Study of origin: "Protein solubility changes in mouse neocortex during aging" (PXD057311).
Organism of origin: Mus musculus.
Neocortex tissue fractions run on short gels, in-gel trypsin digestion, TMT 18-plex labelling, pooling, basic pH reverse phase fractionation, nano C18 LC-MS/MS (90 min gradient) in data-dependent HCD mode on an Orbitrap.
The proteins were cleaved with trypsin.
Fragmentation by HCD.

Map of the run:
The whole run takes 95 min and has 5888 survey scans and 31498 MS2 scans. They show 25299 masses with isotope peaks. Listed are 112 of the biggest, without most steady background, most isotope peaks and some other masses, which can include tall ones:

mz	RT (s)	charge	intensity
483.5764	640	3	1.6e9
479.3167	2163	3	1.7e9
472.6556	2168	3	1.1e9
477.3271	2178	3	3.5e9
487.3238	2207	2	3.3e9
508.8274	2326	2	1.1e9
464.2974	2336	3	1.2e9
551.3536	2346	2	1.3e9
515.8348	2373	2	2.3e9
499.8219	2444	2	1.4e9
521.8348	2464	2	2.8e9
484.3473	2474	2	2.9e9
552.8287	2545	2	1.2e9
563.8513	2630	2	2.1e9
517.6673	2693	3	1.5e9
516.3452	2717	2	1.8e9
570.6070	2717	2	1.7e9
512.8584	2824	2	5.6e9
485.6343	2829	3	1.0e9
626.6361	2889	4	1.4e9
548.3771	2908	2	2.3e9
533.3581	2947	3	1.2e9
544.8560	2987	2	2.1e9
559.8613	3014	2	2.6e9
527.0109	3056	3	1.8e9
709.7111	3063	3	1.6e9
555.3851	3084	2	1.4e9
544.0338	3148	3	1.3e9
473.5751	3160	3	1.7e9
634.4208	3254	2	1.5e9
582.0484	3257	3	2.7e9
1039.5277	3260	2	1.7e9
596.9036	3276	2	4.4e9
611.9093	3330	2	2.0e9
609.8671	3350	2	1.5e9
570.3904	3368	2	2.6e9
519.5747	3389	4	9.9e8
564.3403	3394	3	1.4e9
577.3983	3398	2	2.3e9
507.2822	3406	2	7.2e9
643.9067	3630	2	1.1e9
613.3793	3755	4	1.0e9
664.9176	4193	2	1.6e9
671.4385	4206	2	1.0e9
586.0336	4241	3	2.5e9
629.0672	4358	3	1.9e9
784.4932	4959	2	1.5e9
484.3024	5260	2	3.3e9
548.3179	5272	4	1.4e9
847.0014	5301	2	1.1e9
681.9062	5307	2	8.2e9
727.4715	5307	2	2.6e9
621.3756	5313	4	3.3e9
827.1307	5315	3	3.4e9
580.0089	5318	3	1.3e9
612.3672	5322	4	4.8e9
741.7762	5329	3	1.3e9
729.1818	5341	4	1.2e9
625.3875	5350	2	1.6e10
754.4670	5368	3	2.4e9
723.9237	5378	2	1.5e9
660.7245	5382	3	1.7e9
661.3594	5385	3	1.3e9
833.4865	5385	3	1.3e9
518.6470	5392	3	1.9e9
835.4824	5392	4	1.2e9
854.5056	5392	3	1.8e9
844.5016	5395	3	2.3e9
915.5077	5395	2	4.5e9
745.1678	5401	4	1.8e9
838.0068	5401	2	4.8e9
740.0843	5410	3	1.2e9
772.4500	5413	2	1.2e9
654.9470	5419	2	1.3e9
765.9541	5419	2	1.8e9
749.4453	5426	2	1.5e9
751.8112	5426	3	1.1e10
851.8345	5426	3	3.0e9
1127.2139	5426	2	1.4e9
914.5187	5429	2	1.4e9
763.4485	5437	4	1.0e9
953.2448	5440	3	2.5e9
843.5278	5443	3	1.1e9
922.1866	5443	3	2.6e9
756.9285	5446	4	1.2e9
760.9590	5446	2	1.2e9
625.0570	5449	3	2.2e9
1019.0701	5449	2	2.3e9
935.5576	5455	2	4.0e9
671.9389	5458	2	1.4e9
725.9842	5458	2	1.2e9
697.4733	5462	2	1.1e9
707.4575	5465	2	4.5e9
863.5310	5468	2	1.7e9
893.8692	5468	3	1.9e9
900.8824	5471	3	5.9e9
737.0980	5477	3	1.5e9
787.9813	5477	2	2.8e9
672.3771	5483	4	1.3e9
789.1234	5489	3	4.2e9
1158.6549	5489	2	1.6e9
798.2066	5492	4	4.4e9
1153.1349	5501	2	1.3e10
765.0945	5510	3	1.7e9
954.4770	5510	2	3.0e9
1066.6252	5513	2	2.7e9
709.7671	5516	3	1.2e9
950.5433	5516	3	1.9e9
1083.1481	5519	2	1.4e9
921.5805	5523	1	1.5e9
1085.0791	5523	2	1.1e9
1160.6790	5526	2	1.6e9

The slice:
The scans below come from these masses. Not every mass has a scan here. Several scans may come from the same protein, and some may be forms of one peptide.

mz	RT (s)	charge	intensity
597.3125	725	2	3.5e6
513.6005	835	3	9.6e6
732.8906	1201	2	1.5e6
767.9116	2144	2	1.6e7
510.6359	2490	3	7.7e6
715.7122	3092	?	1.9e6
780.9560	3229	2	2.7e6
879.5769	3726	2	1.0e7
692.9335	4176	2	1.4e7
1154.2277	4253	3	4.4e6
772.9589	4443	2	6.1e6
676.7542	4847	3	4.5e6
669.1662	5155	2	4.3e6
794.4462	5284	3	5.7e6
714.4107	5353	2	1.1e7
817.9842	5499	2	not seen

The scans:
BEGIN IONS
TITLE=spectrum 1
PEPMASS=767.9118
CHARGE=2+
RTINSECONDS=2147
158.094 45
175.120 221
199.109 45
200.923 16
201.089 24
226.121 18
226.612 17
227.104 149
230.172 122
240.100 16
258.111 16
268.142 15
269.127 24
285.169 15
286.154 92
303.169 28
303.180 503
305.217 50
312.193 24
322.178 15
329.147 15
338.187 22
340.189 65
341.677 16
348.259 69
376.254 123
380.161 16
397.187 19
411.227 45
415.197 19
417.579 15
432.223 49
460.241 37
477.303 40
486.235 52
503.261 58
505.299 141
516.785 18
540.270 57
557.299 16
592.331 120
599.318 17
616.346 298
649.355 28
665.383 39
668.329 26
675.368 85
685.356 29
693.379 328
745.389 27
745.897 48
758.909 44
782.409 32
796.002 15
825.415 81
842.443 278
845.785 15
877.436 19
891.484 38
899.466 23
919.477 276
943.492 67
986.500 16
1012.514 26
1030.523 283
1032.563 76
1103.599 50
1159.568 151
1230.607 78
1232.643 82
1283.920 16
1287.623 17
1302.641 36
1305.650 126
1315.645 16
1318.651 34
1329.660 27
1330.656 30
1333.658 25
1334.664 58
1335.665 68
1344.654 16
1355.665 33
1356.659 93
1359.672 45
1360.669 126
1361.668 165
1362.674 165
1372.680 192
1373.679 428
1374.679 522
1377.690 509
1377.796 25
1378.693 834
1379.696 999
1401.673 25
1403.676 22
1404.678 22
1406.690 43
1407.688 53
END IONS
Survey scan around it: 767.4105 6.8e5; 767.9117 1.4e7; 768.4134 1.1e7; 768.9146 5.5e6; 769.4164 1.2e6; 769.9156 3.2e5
Annotation:
m/z 175.120: y1 +R
m/z 303.180: y2 +Q
m/z 432.223: y3 +E
m/z 503.261: y4 +A
m/z 616.346: y5 +I
m/z 745.389: y6 +E
m/z 842.443: y7 +P
m/z 943.492: y8 +T
m/z 1030.523: y9 +S
m/z 1159.568: y10 +E
m/z 376.254: b1 +[TMTpro]-A
m/z 505.299: b2 +E
m/z 592.331: b3 +S
m/z 693.379: b4 +T
m/z 919.477: b6 +PE
m/z 1032.563: b7 +I
m/z 1103.599: b8 +A
m/z 1232.643: b9 +E
m/z 158.094: y1-NH3
m/z 285.169: y2-H2O
m/z 286.154: y2-NH3
m/z 415.197: y3-NH3
m/z 486.235: y4-NH3
m/z 599.318: y5-NH3
m/z 825.415: y7-NH3
m/z 1012.514: y9-H2O
m/z 675.368: b4-H2O
m/z 348.259: a1
m/z 477.303: a2
m/z 665.383: a4
m/z 891.484: a6
m/z 758.909: precursor-H2O^2
m/z 322.178: internal PEI-H2O
m/z 329.147: internal AEQ
m/z 340.189: internal PEI
m/z 411.227: internal PEIA
m/z 540.270: internal PEIAE
m/z 668.329: internal PEIAEQ
m/z 305.217: cleaved tag
Peptide candidates:
1. [TMTpro]-AESTPEIAEQR (prob. 0.99)

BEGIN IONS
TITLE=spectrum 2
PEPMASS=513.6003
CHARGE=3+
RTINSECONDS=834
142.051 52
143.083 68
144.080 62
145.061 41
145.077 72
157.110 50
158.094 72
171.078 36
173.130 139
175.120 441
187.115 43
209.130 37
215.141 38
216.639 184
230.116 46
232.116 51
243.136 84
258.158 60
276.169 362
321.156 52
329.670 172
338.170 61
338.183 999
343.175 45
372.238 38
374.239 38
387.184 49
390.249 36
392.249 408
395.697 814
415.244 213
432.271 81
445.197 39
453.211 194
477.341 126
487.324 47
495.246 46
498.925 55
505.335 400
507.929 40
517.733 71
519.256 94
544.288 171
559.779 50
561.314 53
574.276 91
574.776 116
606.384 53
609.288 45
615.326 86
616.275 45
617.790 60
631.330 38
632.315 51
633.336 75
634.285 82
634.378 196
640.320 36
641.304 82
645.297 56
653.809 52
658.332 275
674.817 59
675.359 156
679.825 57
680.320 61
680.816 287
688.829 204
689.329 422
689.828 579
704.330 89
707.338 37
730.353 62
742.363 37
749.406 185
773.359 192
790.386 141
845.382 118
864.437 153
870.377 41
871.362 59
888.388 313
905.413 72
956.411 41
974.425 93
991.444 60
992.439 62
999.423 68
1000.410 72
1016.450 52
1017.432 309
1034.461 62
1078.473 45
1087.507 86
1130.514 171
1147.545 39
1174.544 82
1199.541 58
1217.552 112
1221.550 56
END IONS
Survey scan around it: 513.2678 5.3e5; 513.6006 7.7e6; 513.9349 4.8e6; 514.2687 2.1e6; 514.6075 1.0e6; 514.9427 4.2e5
Annotation:
m/z 175.120: y1 +R
m/z 276.169: y2 +T
m/z 432.271: y3 +R
m/z 216.639: y3^2
m/z 561.314: y4 +E
m/z 675.359: y5 +N
m/z 338.183: y5^2
m/z 790.386: y6 +D
m/z 395.697: y6^2
m/z 905.413: y7 +D
m/z 453.211: y7^2
m/z 1034.461: y8 +E
m/z 517.733: y8^2
m/z 1147.545: y9 +L
m/z 574.276: y9^2
m/z 392.249: b1 +[TMTpro]-S
m/z 505.335: b2 +L
m/z 634.378: b3 +E
m/z 749.406: b4 +D
m/z 864.437: b5 +D
m/z 632.315: b8^2 +NER
m/z 157.110: y1-H2O
m/z 158.094: y1-NH3
m/z 258.158: y2-H2O
m/z 415.244: y3-NH3
m/z 544.288: y4-NH3
m/z 658.332: y5-NH3
m/z 329.670: y5-NH3^2
m/z 773.359: y6-NH3
m/z 387.184: y6-NH3^2
m/z 888.388: y7-NH3
m/z 1016.450: y8-H2O
m/z 1017.432: y8-NH3
m/z 1130.514: y9-NH3
m/z 487.324: b2-H2O
m/z 477.341: a2
m/z 606.384: a3
m/z 507.929: precursor-NH3^3
m/z 215.141: internal LE-CO
m/z 243.136: internal LE
m/z 574.776: y9^2 isotope
Peptide candidates:
1. [TMTpro]-SLEDDNERTR (prob. 0.99)

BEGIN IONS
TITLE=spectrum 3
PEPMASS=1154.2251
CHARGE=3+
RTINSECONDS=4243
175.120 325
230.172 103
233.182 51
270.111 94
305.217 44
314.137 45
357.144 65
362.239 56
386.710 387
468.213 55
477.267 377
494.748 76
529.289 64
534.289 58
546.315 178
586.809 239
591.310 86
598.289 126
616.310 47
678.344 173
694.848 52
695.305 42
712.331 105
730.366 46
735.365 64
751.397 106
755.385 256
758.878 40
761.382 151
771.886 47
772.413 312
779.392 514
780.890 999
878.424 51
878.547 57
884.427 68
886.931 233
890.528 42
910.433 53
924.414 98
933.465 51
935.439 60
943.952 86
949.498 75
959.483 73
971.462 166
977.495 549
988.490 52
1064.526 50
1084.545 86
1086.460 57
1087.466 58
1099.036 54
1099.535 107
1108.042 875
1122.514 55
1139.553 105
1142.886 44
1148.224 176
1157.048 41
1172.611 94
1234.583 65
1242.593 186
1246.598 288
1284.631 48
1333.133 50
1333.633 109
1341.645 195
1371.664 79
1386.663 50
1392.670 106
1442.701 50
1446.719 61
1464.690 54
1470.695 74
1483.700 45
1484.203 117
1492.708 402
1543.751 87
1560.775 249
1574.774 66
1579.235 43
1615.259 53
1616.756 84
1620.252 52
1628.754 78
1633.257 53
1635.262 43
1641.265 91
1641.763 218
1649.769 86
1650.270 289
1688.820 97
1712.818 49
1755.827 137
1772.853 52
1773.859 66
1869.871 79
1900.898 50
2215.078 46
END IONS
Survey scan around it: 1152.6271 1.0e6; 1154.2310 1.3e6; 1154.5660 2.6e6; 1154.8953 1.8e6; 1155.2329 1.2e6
Annotation:
m/z 175.120: y1 +R
m/z 546.315: y4 +SQR
m/z 772.413: y6 +PE
m/z 386.710: y6^2
m/z 988.490: y8 +SE
m/z 494.748: y8^2
m/z 1172.611: y10 +AL
m/z 586.809: y10^2
m/z 694.848: y12^2 +SE
m/z 730.366: y13^2 +A
m/z 1560.775: y14 +T
m/z 780.890: y14^2
m/z 1772.853: y16 +PD
m/z 886.931: y16^2
m/z 943.952: y17^2 +N
m/z 1064.526: y19^2 +LQ
m/z 2215.078: y20 +S
m/z 1108.042: y20^2
m/z 1242.593: y23^2 +PGD
m/z 1341.645: y25^2 +PT
m/z 1492.708: y29^2
m/z 362.239: b1 +[TMTpro]-G
m/z 477.267: b2 +D
m/z 534.289: b3 +G
m/z 591.310: b4 +G
m/z 678.344: b5 +S
m/z 779.392: b6 +T
m/z 977.495: b8 +PT
m/z 1246.598: b11 +PGD
m/z 1333.633: b12 +S
m/z 1446.719: b13 +L
m/z 1574.774: b14 +Q
m/z 1688.820: b15 +N
m/z 1900.898: b17 +PD
m/z 529.289: y4-NH3
m/z 755.385: y6-NH3
m/z 884.427: y7-NH3
m/z 971.462: y8-NH3
m/z 1084.545: y9-NH3
m/z 1284.631: y11-NH3
m/z 1371.664: y12-NH3
m/z 1442.701: y13-NH3
m/z 1543.751: y14-NH3
m/z 771.886: y14-H2O^2
m/z 1755.827: y16-NH3
m/z 878.424: y16-NH3^2
m/z 1869.871: y17-NH3
m/z 935.439: y17-NH3^2
m/z 1099.036: y20-H2O^2
m/z 1099.535: y20-NH3^2
m/z 1157.048: y21-NH3^2
m/z 1333.133: y25-NH3^2
m/z 1483.700: y29-H2O^2
m/z 1484.203: y29-NH3^2
m/z 761.382: b6-H2O
m/z 959.483: b8-H2O
m/z 1635.262: b30-NH3^2
m/z 751.397: a6
m/z 949.498: a8
m/z 1148.224: precursor-H2O^3
m/z 270.111: internal PGD
m/z 314.137: internal PDT
m/z 357.144: internal PGDS
m/z 468.213: internal PTPGD
m/z 598.289: internal PGDSLQ
m/z 305.217: cleaved tag
m/z 1773.859: y16 isotope
Peptide candidates:
1. [TMTpro]-GDGGSTPTPGDSLQNPDTASEALSEPESQRR (prob. 0.99)

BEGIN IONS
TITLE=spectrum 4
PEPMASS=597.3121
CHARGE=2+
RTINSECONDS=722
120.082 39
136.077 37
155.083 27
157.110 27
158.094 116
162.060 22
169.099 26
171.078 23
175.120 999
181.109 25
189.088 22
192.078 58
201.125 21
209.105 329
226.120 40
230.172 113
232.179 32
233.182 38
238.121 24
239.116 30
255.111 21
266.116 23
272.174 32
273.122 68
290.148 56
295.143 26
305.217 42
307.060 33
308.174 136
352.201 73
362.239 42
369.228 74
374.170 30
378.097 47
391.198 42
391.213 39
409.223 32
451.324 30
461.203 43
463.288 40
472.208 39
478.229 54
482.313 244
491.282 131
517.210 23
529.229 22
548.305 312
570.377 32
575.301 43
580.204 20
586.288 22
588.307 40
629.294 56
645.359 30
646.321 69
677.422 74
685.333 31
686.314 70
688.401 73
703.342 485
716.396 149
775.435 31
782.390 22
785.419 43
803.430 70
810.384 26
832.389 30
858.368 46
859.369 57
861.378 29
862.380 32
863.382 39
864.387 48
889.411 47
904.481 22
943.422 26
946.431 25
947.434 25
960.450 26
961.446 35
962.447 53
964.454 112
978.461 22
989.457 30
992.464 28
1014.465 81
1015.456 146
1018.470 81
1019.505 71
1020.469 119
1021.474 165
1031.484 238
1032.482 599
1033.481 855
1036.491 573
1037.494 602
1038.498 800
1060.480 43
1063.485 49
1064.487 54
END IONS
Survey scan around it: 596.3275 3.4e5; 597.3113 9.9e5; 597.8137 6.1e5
Annotation:
m/z 175.120: y1 +R
m/z 290.148: y2 +D
m/z 391.198: y3 +T
m/z 478.229: y4 +S
m/z 646.321: y6 +PA
m/z 703.342: y7 +G
m/z 832.389: y8 +E
m/z 362.239: b1 +[TMTpro]-G
m/z 491.282: b2 +E
m/z 548.305: b3 +G
m/z 645.359: b4 +P
m/z 716.396: b5 +A
m/z 803.430: b6 +S
m/z 904.481: b7 +T
m/z 1019.505: b8 +D
m/z 157.110: y1-H2O
m/z 158.094: y1-NH3
m/z 273.122: y2-NH3
m/z 374.170: y3-NH3
m/z 461.203: y4-NH3
m/z 629.294: y6-NH3
m/z 685.333: y7-H2O
m/z 686.314: y7-NH3
m/z 785.419: b6-H2O
m/z 463.288: a2
m/z 688.401: a5
m/z 775.435: a6
m/z 588.307: precursor-H2O^2
m/z 226.120: internal GPA
m/z 472.208: internal PASTD
m/z 305.217: cleaved tag
Peptide candidates:
1. [TMTpro]-GEGPASTDR (prob. 0.99)

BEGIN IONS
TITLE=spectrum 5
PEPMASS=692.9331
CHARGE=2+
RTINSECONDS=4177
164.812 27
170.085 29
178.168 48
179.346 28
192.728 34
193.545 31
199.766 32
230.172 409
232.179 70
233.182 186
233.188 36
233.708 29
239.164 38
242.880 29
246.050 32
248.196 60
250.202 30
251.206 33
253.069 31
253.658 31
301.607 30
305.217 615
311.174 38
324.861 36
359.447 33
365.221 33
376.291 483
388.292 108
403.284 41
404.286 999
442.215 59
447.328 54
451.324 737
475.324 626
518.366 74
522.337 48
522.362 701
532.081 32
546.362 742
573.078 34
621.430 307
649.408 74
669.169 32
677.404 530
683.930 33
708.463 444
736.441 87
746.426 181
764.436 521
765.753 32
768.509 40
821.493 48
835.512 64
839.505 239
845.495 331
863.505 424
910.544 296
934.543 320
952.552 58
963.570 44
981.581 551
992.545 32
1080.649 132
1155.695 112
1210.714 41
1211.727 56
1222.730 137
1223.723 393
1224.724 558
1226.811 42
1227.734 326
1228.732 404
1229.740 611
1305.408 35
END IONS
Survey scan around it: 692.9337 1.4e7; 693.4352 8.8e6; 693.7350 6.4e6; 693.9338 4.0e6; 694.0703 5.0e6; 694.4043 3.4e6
Annotation:
m/z 451.324: y1 +K[TMTpro]
m/z 522.362: y2 +A
m/z 621.430: y3 +V
m/z 708.463: y4 +S
m/z 839.505: y5 +M
m/z 910.544: y6 +A
m/z 981.581: y7 +A
m/z 404.286: b1 +[TMTpro]-V
m/z 475.324: b2 +A
m/z 546.362: b3 +A
m/z 677.404: b4 +M
m/z 764.436: b5 +S
m/z 863.505: b6 +V
m/z 934.543: b7 +A
m/z 821.493: y5-H2O
m/z 963.570: y7-H2O
m/z 746.426: b5-H2O
m/z 845.495: b6-H2O
m/z 376.291: a1
m/z 447.328: a2
m/z 518.366: a3
m/z 649.408: a4
m/z 736.441: a5
m/z 835.512: a6
m/z 683.930: precursor-H2O^2
m/z 305.217: cleaved tag
Peptide candidates:
1. [TMTpro]-VAAMSVAK[TMTpro] (prob. 0.99)

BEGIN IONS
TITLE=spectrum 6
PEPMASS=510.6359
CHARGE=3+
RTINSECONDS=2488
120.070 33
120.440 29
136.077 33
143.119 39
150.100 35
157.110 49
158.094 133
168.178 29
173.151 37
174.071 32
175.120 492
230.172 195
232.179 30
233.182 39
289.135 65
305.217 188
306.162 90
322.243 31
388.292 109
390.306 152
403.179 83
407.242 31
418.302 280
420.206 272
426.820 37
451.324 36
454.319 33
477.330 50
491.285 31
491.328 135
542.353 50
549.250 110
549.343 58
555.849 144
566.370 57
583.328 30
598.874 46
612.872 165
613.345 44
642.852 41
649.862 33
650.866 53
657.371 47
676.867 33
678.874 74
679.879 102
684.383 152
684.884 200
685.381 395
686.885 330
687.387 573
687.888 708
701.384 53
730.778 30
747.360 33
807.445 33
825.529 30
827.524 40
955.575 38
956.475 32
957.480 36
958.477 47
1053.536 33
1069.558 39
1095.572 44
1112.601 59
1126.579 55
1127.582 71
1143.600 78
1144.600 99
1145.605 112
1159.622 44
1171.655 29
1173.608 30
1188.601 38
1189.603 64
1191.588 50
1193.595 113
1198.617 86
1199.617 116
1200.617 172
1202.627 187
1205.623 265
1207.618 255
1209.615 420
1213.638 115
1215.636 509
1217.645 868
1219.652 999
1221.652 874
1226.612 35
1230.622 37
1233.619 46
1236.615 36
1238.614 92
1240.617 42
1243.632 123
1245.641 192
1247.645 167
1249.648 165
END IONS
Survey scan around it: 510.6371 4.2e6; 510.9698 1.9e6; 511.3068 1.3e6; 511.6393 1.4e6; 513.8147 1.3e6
Annotation:
m/z 175.120: y1 +R
m/z 306.162: y2 +M
m/z 420.206: y3 +N
m/z 549.250: y4 +E
m/z 491.285: y5^2 +K[TMTpro]
m/z 1112.601: y6 +M
m/z 418.302: b1 +[TMTpro]-I
m/z 549.343: b2 +M
m/z 491.328: b3^2 +K[TMTpro]
m/z 555.849: b4^2 +E
m/z 612.872: b5^2 +N
m/z 157.110: y1-H2O
m/z 158.094: y1-NH3
m/z 289.135: y2-NH3
m/z 403.179: y3-NH3
m/z 1095.572: y6-NH3
m/z 390.306: a1
m/z 305.217: cleaved tag
Peptide candidates:
1. [TMTpro]-IMK[TMTpro]ENMR (prob. 0.99)

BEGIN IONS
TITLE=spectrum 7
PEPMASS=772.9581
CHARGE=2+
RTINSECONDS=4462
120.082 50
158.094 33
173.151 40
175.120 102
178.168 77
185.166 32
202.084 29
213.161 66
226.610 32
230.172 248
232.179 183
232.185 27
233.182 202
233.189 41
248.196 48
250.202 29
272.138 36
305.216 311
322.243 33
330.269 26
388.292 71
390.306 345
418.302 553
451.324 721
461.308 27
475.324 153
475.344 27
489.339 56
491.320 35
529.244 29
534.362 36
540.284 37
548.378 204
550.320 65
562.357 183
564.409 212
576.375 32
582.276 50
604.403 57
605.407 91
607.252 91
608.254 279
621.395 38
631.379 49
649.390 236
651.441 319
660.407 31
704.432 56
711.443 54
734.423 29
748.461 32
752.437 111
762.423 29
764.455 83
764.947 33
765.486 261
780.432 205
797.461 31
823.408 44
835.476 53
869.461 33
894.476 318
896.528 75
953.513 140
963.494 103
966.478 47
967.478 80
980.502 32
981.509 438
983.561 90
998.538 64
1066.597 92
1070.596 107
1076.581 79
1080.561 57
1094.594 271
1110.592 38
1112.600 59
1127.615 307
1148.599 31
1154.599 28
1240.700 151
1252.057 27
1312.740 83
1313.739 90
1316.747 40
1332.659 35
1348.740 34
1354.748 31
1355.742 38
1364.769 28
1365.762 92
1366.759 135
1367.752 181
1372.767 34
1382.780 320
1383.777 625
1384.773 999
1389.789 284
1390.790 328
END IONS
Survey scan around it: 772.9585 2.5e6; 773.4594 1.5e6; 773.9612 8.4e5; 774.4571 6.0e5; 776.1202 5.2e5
Annotation:
m/z 451.324: y1 +K[TMTpro]
m/z 564.409: y2 +I
m/z 651.441: y3 +S
m/z 765.486: y4 +N
m/z 896.528: y5 +M
m/z 983.561: y6 +S
m/z 1070.596: y7 +S
m/z 1127.615: y8 +G
m/z 418.302: b1 +[TMTpro]-L
m/z 475.324: b2 +G
m/z 562.357: b3 +S
m/z 649.390: b4 +S
m/z 780.432: b5 +M
m/z 894.476: b6 +N
m/z 981.509: b7 +S
m/z 1094.594: b8 +I
m/z 748.461: y4-NH3
m/z 1110.592: y8-NH3
m/z 631.379: b4-H2O
m/z 762.423: b5-H2O
m/z 963.494: b7-H2O
m/z 1076.581: b8-H2O
m/z 390.306: a1
m/z 534.362: a3
m/z 621.395: a4
m/z 752.437: a5
m/z 953.513: a7
m/z 1066.597: a8
m/z 202.084: internal NS
m/z 305.216: cleaved tag
Peptide candidates:
1. [TMTpro]-LGSSMNSIK[TMTpro] (prob. 0.99)

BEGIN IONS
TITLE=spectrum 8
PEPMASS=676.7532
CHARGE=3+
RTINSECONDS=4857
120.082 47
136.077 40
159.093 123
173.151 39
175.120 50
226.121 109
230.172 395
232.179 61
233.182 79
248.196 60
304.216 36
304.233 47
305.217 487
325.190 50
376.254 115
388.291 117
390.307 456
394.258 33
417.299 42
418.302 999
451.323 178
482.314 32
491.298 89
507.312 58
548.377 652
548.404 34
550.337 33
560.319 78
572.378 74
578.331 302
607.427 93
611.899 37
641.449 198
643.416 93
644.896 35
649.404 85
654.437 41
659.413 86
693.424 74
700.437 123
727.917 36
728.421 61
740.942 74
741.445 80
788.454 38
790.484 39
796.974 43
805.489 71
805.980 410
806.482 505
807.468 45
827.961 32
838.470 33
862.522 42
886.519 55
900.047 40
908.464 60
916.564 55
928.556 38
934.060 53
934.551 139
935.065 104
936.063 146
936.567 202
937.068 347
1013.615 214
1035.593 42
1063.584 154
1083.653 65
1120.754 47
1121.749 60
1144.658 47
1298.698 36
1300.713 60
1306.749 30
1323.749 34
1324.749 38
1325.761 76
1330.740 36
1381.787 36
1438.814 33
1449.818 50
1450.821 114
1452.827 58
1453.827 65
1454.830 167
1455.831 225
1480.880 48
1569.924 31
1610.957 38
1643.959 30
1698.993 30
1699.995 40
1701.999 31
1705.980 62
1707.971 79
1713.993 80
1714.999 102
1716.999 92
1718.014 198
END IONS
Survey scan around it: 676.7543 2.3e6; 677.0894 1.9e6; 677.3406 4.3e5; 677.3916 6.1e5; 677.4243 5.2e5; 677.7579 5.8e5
Annotation:
m/z 451.323: y1 +K[TMTpro]
m/z 548.377: y2 +P
m/z 693.424: y6^2
m/z 1610.957: y8 +PQ
m/z 805.980: y8^2
m/z 418.302: b1 +[TMTpro]-L
m/z 643.416: b3 +PQ
m/z 790.484: b4 +F
m/z 611.899: b5^2 +K[TMTpro]
m/z 1480.880: b7 +EE
m/z 740.942: b7^2
m/z 659.413: y3-H2O
m/z 788.454: y4-H2O
m/z 796.974: y8-H2O^2
m/z 390.307: a1
m/z 838.470: internal FK[TMTpro]EE
m/z 1063.584: internal PQFK[TMTpro]EE
m/z 120.082: F immonium
m/z 305.217: cleaved tag
m/z 741.445: b7^2 isotope
m/z 806.482: y8^2 isotope
Peptide candidates:
1. [TMTpro]-LPQFK[TMTpro]EEPK[TMTpro] (prob. 0.98)
Further peaks fit a co-eluting peptide: [TMTpro]-APVQWMPPPDK[TMTpro]R, charge 3, m/z 677.39; its peaks: y1 175.120, b3 572.378, y2 607.427, b4 700.437, b5 886.519, y5 916.564, y6 1013.615, y7 1144.658, y8 1330.740

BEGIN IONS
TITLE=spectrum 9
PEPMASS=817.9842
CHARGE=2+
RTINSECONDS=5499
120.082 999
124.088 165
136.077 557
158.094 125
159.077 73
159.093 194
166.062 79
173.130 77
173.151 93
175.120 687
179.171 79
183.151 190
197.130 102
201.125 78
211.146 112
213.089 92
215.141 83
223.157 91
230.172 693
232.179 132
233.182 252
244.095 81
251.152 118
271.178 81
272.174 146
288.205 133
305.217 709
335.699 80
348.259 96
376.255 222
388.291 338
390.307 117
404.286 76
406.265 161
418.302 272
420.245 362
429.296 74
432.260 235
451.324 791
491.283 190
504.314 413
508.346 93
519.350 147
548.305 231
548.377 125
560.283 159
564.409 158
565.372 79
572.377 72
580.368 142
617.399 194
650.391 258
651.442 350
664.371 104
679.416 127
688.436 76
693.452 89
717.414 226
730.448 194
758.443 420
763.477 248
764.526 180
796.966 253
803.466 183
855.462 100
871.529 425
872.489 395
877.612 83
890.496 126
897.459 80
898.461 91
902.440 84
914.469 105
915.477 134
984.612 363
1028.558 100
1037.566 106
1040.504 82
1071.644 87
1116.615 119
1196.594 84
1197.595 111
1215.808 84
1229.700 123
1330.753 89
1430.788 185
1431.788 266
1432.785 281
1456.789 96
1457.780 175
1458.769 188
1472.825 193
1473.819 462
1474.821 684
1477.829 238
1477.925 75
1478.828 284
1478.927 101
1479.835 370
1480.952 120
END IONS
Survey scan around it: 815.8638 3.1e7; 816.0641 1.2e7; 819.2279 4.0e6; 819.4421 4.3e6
Annotation:
m/z 175.120: y1 +R
m/z 288.205: y2 +L
m/z 432.260: y4 +GS
m/z 872.489: y8
m/z 1116.615: y10 +ML
m/z 1229.700: y11 +L
m/z 406.265: b1 +[TMTpro]-T
m/z 519.350: b2 +L
m/z 650.391: b3 +M
m/z 763.477: b4 +L
m/z 158.094: y1-NH3
m/z 271.178: y2-NH3
m/z 855.462: y8-NH3
m/z 305.217: cleaved tag
Peptide candidates:
1. [TMTpro]-TLMLPLTEGSLR (prob. 0.90)

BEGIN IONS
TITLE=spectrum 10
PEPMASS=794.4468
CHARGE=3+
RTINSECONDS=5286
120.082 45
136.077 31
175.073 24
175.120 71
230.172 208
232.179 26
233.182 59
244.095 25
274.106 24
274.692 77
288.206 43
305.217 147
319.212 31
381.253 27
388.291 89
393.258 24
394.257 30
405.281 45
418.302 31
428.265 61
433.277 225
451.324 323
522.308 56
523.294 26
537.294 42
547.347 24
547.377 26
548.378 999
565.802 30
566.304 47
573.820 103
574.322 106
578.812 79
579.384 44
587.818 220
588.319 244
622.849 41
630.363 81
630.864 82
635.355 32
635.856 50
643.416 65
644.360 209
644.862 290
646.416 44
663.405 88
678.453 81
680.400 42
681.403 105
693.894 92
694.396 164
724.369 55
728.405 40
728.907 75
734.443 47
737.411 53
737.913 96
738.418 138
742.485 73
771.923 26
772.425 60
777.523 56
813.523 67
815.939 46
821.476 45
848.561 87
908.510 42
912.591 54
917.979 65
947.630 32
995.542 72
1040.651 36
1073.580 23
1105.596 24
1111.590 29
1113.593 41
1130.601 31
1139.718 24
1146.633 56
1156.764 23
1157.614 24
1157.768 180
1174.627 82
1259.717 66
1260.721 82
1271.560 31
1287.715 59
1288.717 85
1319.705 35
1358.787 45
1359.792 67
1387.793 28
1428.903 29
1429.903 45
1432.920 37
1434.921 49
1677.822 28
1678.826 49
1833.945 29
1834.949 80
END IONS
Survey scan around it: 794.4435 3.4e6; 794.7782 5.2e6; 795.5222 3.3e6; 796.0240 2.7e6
Annotation:
m/z 451.324: y1 +K[TMTpro]
m/z 548.378: y2 +P
m/z 274.692: y2^2
m/z 663.405: y3 +D
m/z 734.443: y4 +A
m/z 821.476: y5 +S
m/z 908.510: y6 +S
m/z 995.542: y7 +S
m/z 1073.580: b7
m/z 537.294: b7^2
m/z 1174.627: b8 +T
m/z 587.818: b8^2
m/z 1287.715: b9 +L
m/z 644.360: b9^2
m/z 693.894: b10^2 +V
m/z 737.411: b11^2 +S
m/z 1833.945: b15
m/z 578.812: b8-H2O^2
m/z 635.355: b9-H2O^2
m/z 728.405: b11-H2O^2
m/z 771.923: b12-H2O^2
m/z 1146.633: a8
m/z 1259.717: a9
m/z 274.106: internal SAD
m/z 120.082: F immonium
m/z 305.217: cleaved tag
m/z 588.319: b8^2 isotope
m/z 635.856: b9-H2O^2 isotope
m/z 644.862: b9^2 isotope
m/z 1260.721: a9 isotope
m/z 1288.717: b9 isotope
Peptide candidates:
1. [TMTpro]-RFSFSGSTLVSSSADPK[TMTpro] (prob. 0.99)

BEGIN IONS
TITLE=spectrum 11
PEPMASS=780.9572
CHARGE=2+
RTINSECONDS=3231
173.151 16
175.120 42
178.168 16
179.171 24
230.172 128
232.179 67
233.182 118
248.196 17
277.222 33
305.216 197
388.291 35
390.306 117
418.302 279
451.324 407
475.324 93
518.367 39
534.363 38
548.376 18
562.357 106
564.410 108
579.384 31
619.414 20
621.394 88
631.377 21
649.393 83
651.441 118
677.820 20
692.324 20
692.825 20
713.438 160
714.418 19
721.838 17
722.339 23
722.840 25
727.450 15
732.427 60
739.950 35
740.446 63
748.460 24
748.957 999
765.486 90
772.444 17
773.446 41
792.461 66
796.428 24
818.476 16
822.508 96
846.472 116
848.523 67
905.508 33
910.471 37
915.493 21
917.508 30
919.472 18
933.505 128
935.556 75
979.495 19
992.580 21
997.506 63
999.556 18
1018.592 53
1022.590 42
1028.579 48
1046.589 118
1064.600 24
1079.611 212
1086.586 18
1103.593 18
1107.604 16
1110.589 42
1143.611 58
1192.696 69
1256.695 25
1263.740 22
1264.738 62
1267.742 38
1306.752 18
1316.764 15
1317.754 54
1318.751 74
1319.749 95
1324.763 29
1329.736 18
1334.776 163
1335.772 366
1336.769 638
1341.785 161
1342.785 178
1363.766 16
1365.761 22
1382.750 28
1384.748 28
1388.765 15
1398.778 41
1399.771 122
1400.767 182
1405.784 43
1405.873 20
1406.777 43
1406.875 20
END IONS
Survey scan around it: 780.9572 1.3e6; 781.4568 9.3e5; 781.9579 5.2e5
Relative to scan 7, the neutral mass is about 16.00 Da heavier. The peaks in common include scan 7's b1, b2, b3, b4, y1, y2, y3 and y4. Moved by the same mass: that scan's b5 to 796.428, b6 to 910.471, b7 to 997.506, b8 to 1110.589, y6 to 999.556.
Annotation:
m/z 451.324: y1 +K[TMTpro]
m/z 564.410: y2 +I
m/z 651.441: y3 +S
m/z 765.486: y4 +N
m/z 999.556: y6 +SM[Oxidation]
m/z 1086.586: y7 +S
m/z 1143.611: y8 +G
m/z 418.302: b1 +[TMTpro]-L
m/z 475.324: b2 +G
m/z 562.357: b3 +S
m/z 649.393: b4 +S
m/z 796.428: b5 +M[Oxidation]
m/z 910.471: b6 +N
m/z 997.506: b7 +S
m/z 1110.589: b8 +I
m/z 748.460: y4-NH3
m/z 848.523: y5-CH4SO
m/z 935.556: y6-CH4SO
m/z 1022.590: y7-CH4SO
m/z 1079.611: y8-CH4SO
m/z 631.377: b4-H2O
m/z 732.427: b5-CH4SO
m/z 846.472: b6-CH4SO
m/z 933.505: b7-CH4SO
m/z 979.495: b7-H2O
m/z 1046.589: b8-CH4SO
m/z 390.306: a1
m/z 534.363: a3
m/z 621.394: a4
m/z 748.957: precursor-CH4SO^2
m/z 772.444: precursor-NH3^2
m/z 305.216: cleaved tag
Peptide candidates:
1. [TMTpro]-LGSSM[Oxidation]NSIK[TMTpro] (prob. 0.99)

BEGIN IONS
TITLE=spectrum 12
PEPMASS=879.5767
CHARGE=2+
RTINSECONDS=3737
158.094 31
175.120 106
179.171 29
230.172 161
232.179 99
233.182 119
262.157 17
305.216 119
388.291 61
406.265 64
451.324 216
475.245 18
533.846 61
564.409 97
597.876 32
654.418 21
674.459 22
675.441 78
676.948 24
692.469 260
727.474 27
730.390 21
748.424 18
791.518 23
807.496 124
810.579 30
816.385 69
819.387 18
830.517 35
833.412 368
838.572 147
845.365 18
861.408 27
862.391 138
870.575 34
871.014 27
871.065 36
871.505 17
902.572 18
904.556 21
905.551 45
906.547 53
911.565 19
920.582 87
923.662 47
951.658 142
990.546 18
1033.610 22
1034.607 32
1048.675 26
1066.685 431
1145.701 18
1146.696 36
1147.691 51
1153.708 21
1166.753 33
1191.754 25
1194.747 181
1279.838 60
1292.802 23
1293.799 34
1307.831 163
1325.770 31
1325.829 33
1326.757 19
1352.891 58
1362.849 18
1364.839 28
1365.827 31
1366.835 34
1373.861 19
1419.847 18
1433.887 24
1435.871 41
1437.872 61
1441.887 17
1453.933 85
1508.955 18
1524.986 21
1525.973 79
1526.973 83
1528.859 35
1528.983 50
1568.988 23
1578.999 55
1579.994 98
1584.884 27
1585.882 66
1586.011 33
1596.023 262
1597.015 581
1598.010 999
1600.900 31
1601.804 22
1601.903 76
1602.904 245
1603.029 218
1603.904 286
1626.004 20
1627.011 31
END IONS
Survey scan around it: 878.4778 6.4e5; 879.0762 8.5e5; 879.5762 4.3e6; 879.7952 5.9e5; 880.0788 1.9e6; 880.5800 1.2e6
Annotation:
m/z 451.324: y1 +K[TMTpro]
m/z 564.409: y2 +L
m/z 692.469: y3 +Q
m/z 807.496: y4 +D
m/z 920.582: y5 +I
m/z 1352.891: y6 +K[TMTpro]
m/z 676.948: y6^2
m/z 406.265: b1 +[TMTpro]-T
m/z 838.572: b2 +K[TMTpro]
m/z 951.658: b3 +I
m/z 1066.685: b4 +D
m/z 533.846: b4^2
m/z 1194.747: b5 +Q
m/z 597.876: b5^2
m/z 1307.831: b6 +L
m/z 654.418: b6^2
m/z 674.459: y3-H2O
m/z 675.441: y3-NH3
m/z 902.572: y5-H2O
m/z 1048.675: b4-H2O
m/z 810.579: a2
m/z 923.662: a3
m/z 1166.753: a5
m/z 1279.838: a6
m/z 870.575: precursor-H2O^2
m/z 871.065: precursor-NH3^2
m/z 305.216: cleaved tag
Peptide candidates:
1. [TMTpro]-TK[TMTpro]IDQLK[TMTpro] (prob. 0.98)

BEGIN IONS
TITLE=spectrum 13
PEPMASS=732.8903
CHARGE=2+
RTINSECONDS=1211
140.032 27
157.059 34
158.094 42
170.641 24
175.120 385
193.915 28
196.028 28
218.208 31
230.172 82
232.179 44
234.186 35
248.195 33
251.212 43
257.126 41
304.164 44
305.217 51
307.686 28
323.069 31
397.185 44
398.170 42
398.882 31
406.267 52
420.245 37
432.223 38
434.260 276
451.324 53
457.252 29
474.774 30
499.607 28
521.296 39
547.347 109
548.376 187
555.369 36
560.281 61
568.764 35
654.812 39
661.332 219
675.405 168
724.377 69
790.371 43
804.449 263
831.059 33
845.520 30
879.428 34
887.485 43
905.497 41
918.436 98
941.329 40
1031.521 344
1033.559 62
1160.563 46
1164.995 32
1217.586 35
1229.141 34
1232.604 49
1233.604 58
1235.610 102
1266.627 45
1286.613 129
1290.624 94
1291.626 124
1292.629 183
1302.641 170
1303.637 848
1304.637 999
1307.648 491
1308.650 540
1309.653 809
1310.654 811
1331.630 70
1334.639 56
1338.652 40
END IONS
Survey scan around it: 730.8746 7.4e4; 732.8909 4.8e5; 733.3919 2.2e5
Annotation:
m/z 175.120: y1 +R
m/z 304.164: y2 +E
m/z 432.223: y3 +Q
m/z 560.281: y4 +Q
m/z 661.332: y5 +T
m/z 790.371: y6 +E
m/z 918.436: y7 +Q
m/z 1031.521: y8 +L
m/z 434.260: b1 +[TMTpro]-E
m/z 547.347: b2 +L
m/z 675.405: b3 +Q
m/z 804.449: b4 +E
m/z 905.497: b5 +T
m/z 1033.559: b6 +Q
m/z 158.094: y1-NH3
m/z 887.485: b5-H2O
m/z 406.267: a1
m/z 724.377: precursor-NH3^2
m/z 305.217: cleaved tag
Peptide candidates:
1. [TMTpro]-ELQETQQER (prob. 0.99)

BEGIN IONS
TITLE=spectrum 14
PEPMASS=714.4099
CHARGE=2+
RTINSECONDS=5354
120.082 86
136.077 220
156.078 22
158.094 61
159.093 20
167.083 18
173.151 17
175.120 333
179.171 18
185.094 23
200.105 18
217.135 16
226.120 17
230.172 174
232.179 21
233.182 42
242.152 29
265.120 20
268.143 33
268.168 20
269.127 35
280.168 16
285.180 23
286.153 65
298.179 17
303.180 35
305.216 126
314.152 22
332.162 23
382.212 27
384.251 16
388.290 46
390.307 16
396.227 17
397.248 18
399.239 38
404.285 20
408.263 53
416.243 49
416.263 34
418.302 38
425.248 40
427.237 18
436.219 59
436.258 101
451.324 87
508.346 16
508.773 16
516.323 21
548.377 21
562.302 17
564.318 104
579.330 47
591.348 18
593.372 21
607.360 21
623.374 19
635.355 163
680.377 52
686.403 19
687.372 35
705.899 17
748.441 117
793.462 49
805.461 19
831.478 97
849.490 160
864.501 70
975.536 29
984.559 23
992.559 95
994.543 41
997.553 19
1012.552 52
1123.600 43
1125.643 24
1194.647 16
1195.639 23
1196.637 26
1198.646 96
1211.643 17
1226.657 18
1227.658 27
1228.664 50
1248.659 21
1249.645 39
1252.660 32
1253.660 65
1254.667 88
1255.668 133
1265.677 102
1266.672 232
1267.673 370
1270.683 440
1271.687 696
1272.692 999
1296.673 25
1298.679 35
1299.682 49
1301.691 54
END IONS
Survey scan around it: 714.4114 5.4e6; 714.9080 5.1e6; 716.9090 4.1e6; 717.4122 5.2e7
Annotation:
m/z 175.120: y1 +R
m/z 303.180: y2 +Q
m/z 416.263: y3 +L
m/z 579.330: y4 +Y
m/z 680.377: y5 +T
m/z 793.462: y6 +L
m/z 864.501: y7 +A
m/z 992.559: y8 +Q
m/z 436.258: b1 +[TMTpro]-M
m/z 564.318: b2 +Q
m/z 635.355: b3 +A
m/z 748.441: b4 +L
m/z 849.490: b5 +T
m/z 1012.552: b6 +Y
m/z 1125.643: b7 +L
m/z 158.094: y1-NH3
m/z 286.153: y2-NH3
m/z 399.239: y3-NH3
m/z 562.302: y4-NH3
m/z 975.536: y8-NH3
m/z 831.478: b5-H2O
m/z 994.543: b6-H2O
m/z 408.263: a1
m/z 607.360: a3
m/z 984.559: a6
m/z 705.899: precursor-NH3^2
m/z 136.077: Y immonium
m/z 305.216: cleaved tag
Peptide candidates:
1. [TMTpro]-MQALTYLQR (prob. 0.99)

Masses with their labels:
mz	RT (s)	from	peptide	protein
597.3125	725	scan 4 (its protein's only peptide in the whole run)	[TMTpro]-GEGPASTDR	Nrcam (rests on one peptide)
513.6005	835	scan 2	[TMTpro]-SLEDDNERTR	Erc2
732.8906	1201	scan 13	[TMTpro]-ELQETQQER	Vgf
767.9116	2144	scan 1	[TMTpro]-AESTPEIAEQR	Gps1
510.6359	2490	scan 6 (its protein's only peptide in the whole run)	[TMTpro]-IMK[TMTpro]ENMR	Ptpre (rests on one peptide)
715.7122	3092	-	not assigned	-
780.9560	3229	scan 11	[TMTpro]-LGSSM[Oxidation]NSIK[TMTpro]	Erc2
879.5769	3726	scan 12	[TMTpro]-TK[TMTpro]IDQLK[TMTpro]	Erc2
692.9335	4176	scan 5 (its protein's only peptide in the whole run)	[TMTpro]-VAAMSVAK[TMTpro]	Dhx38 (rests on one peptide)
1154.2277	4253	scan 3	[TMTpro]-GDGGSTPTPGDSLQNPDTASEALSEPESQRR	Miga2
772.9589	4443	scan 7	[TMTpro]-LGSSMNSIK[TMTpro]	Erc2
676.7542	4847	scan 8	[TMTpro]-LPQFK[TMTpro]EEPK[TMTpro]	Gbf1
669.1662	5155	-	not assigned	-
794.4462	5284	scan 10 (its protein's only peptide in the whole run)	[TMTpro]-RFSFSGSTLVSSSADPK[TMTpro]	Ganab (rests on one peptide)
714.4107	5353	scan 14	[TMTpro]-MQALTYLQR	Gbf1
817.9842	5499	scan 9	[TMTpro]-TLMLPLTEGSLR	Miga2

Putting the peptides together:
- Scans 2, 7, 11 and 12: 3 peptides of ERC protein 2 (Erc2, Q6PH08). These scans cover residues 175-183, 321-330 and 434-440 of its 957 residues.
- Scans 3 and 9: 2 peptides of Mitoguardin 2 (Miga2, Q8BK03). These scans cover residues 201-231 and 267-278 of its 593 residues.
- Scans 8 and 14: 2 peptides of Golgi-specific brefeldin A-resistance guanine nucleotide exchange factor 1 (Gbf1, Q6DFZ1). These scans cover residues 196-204 and 1564-1572 of its 1861 residues.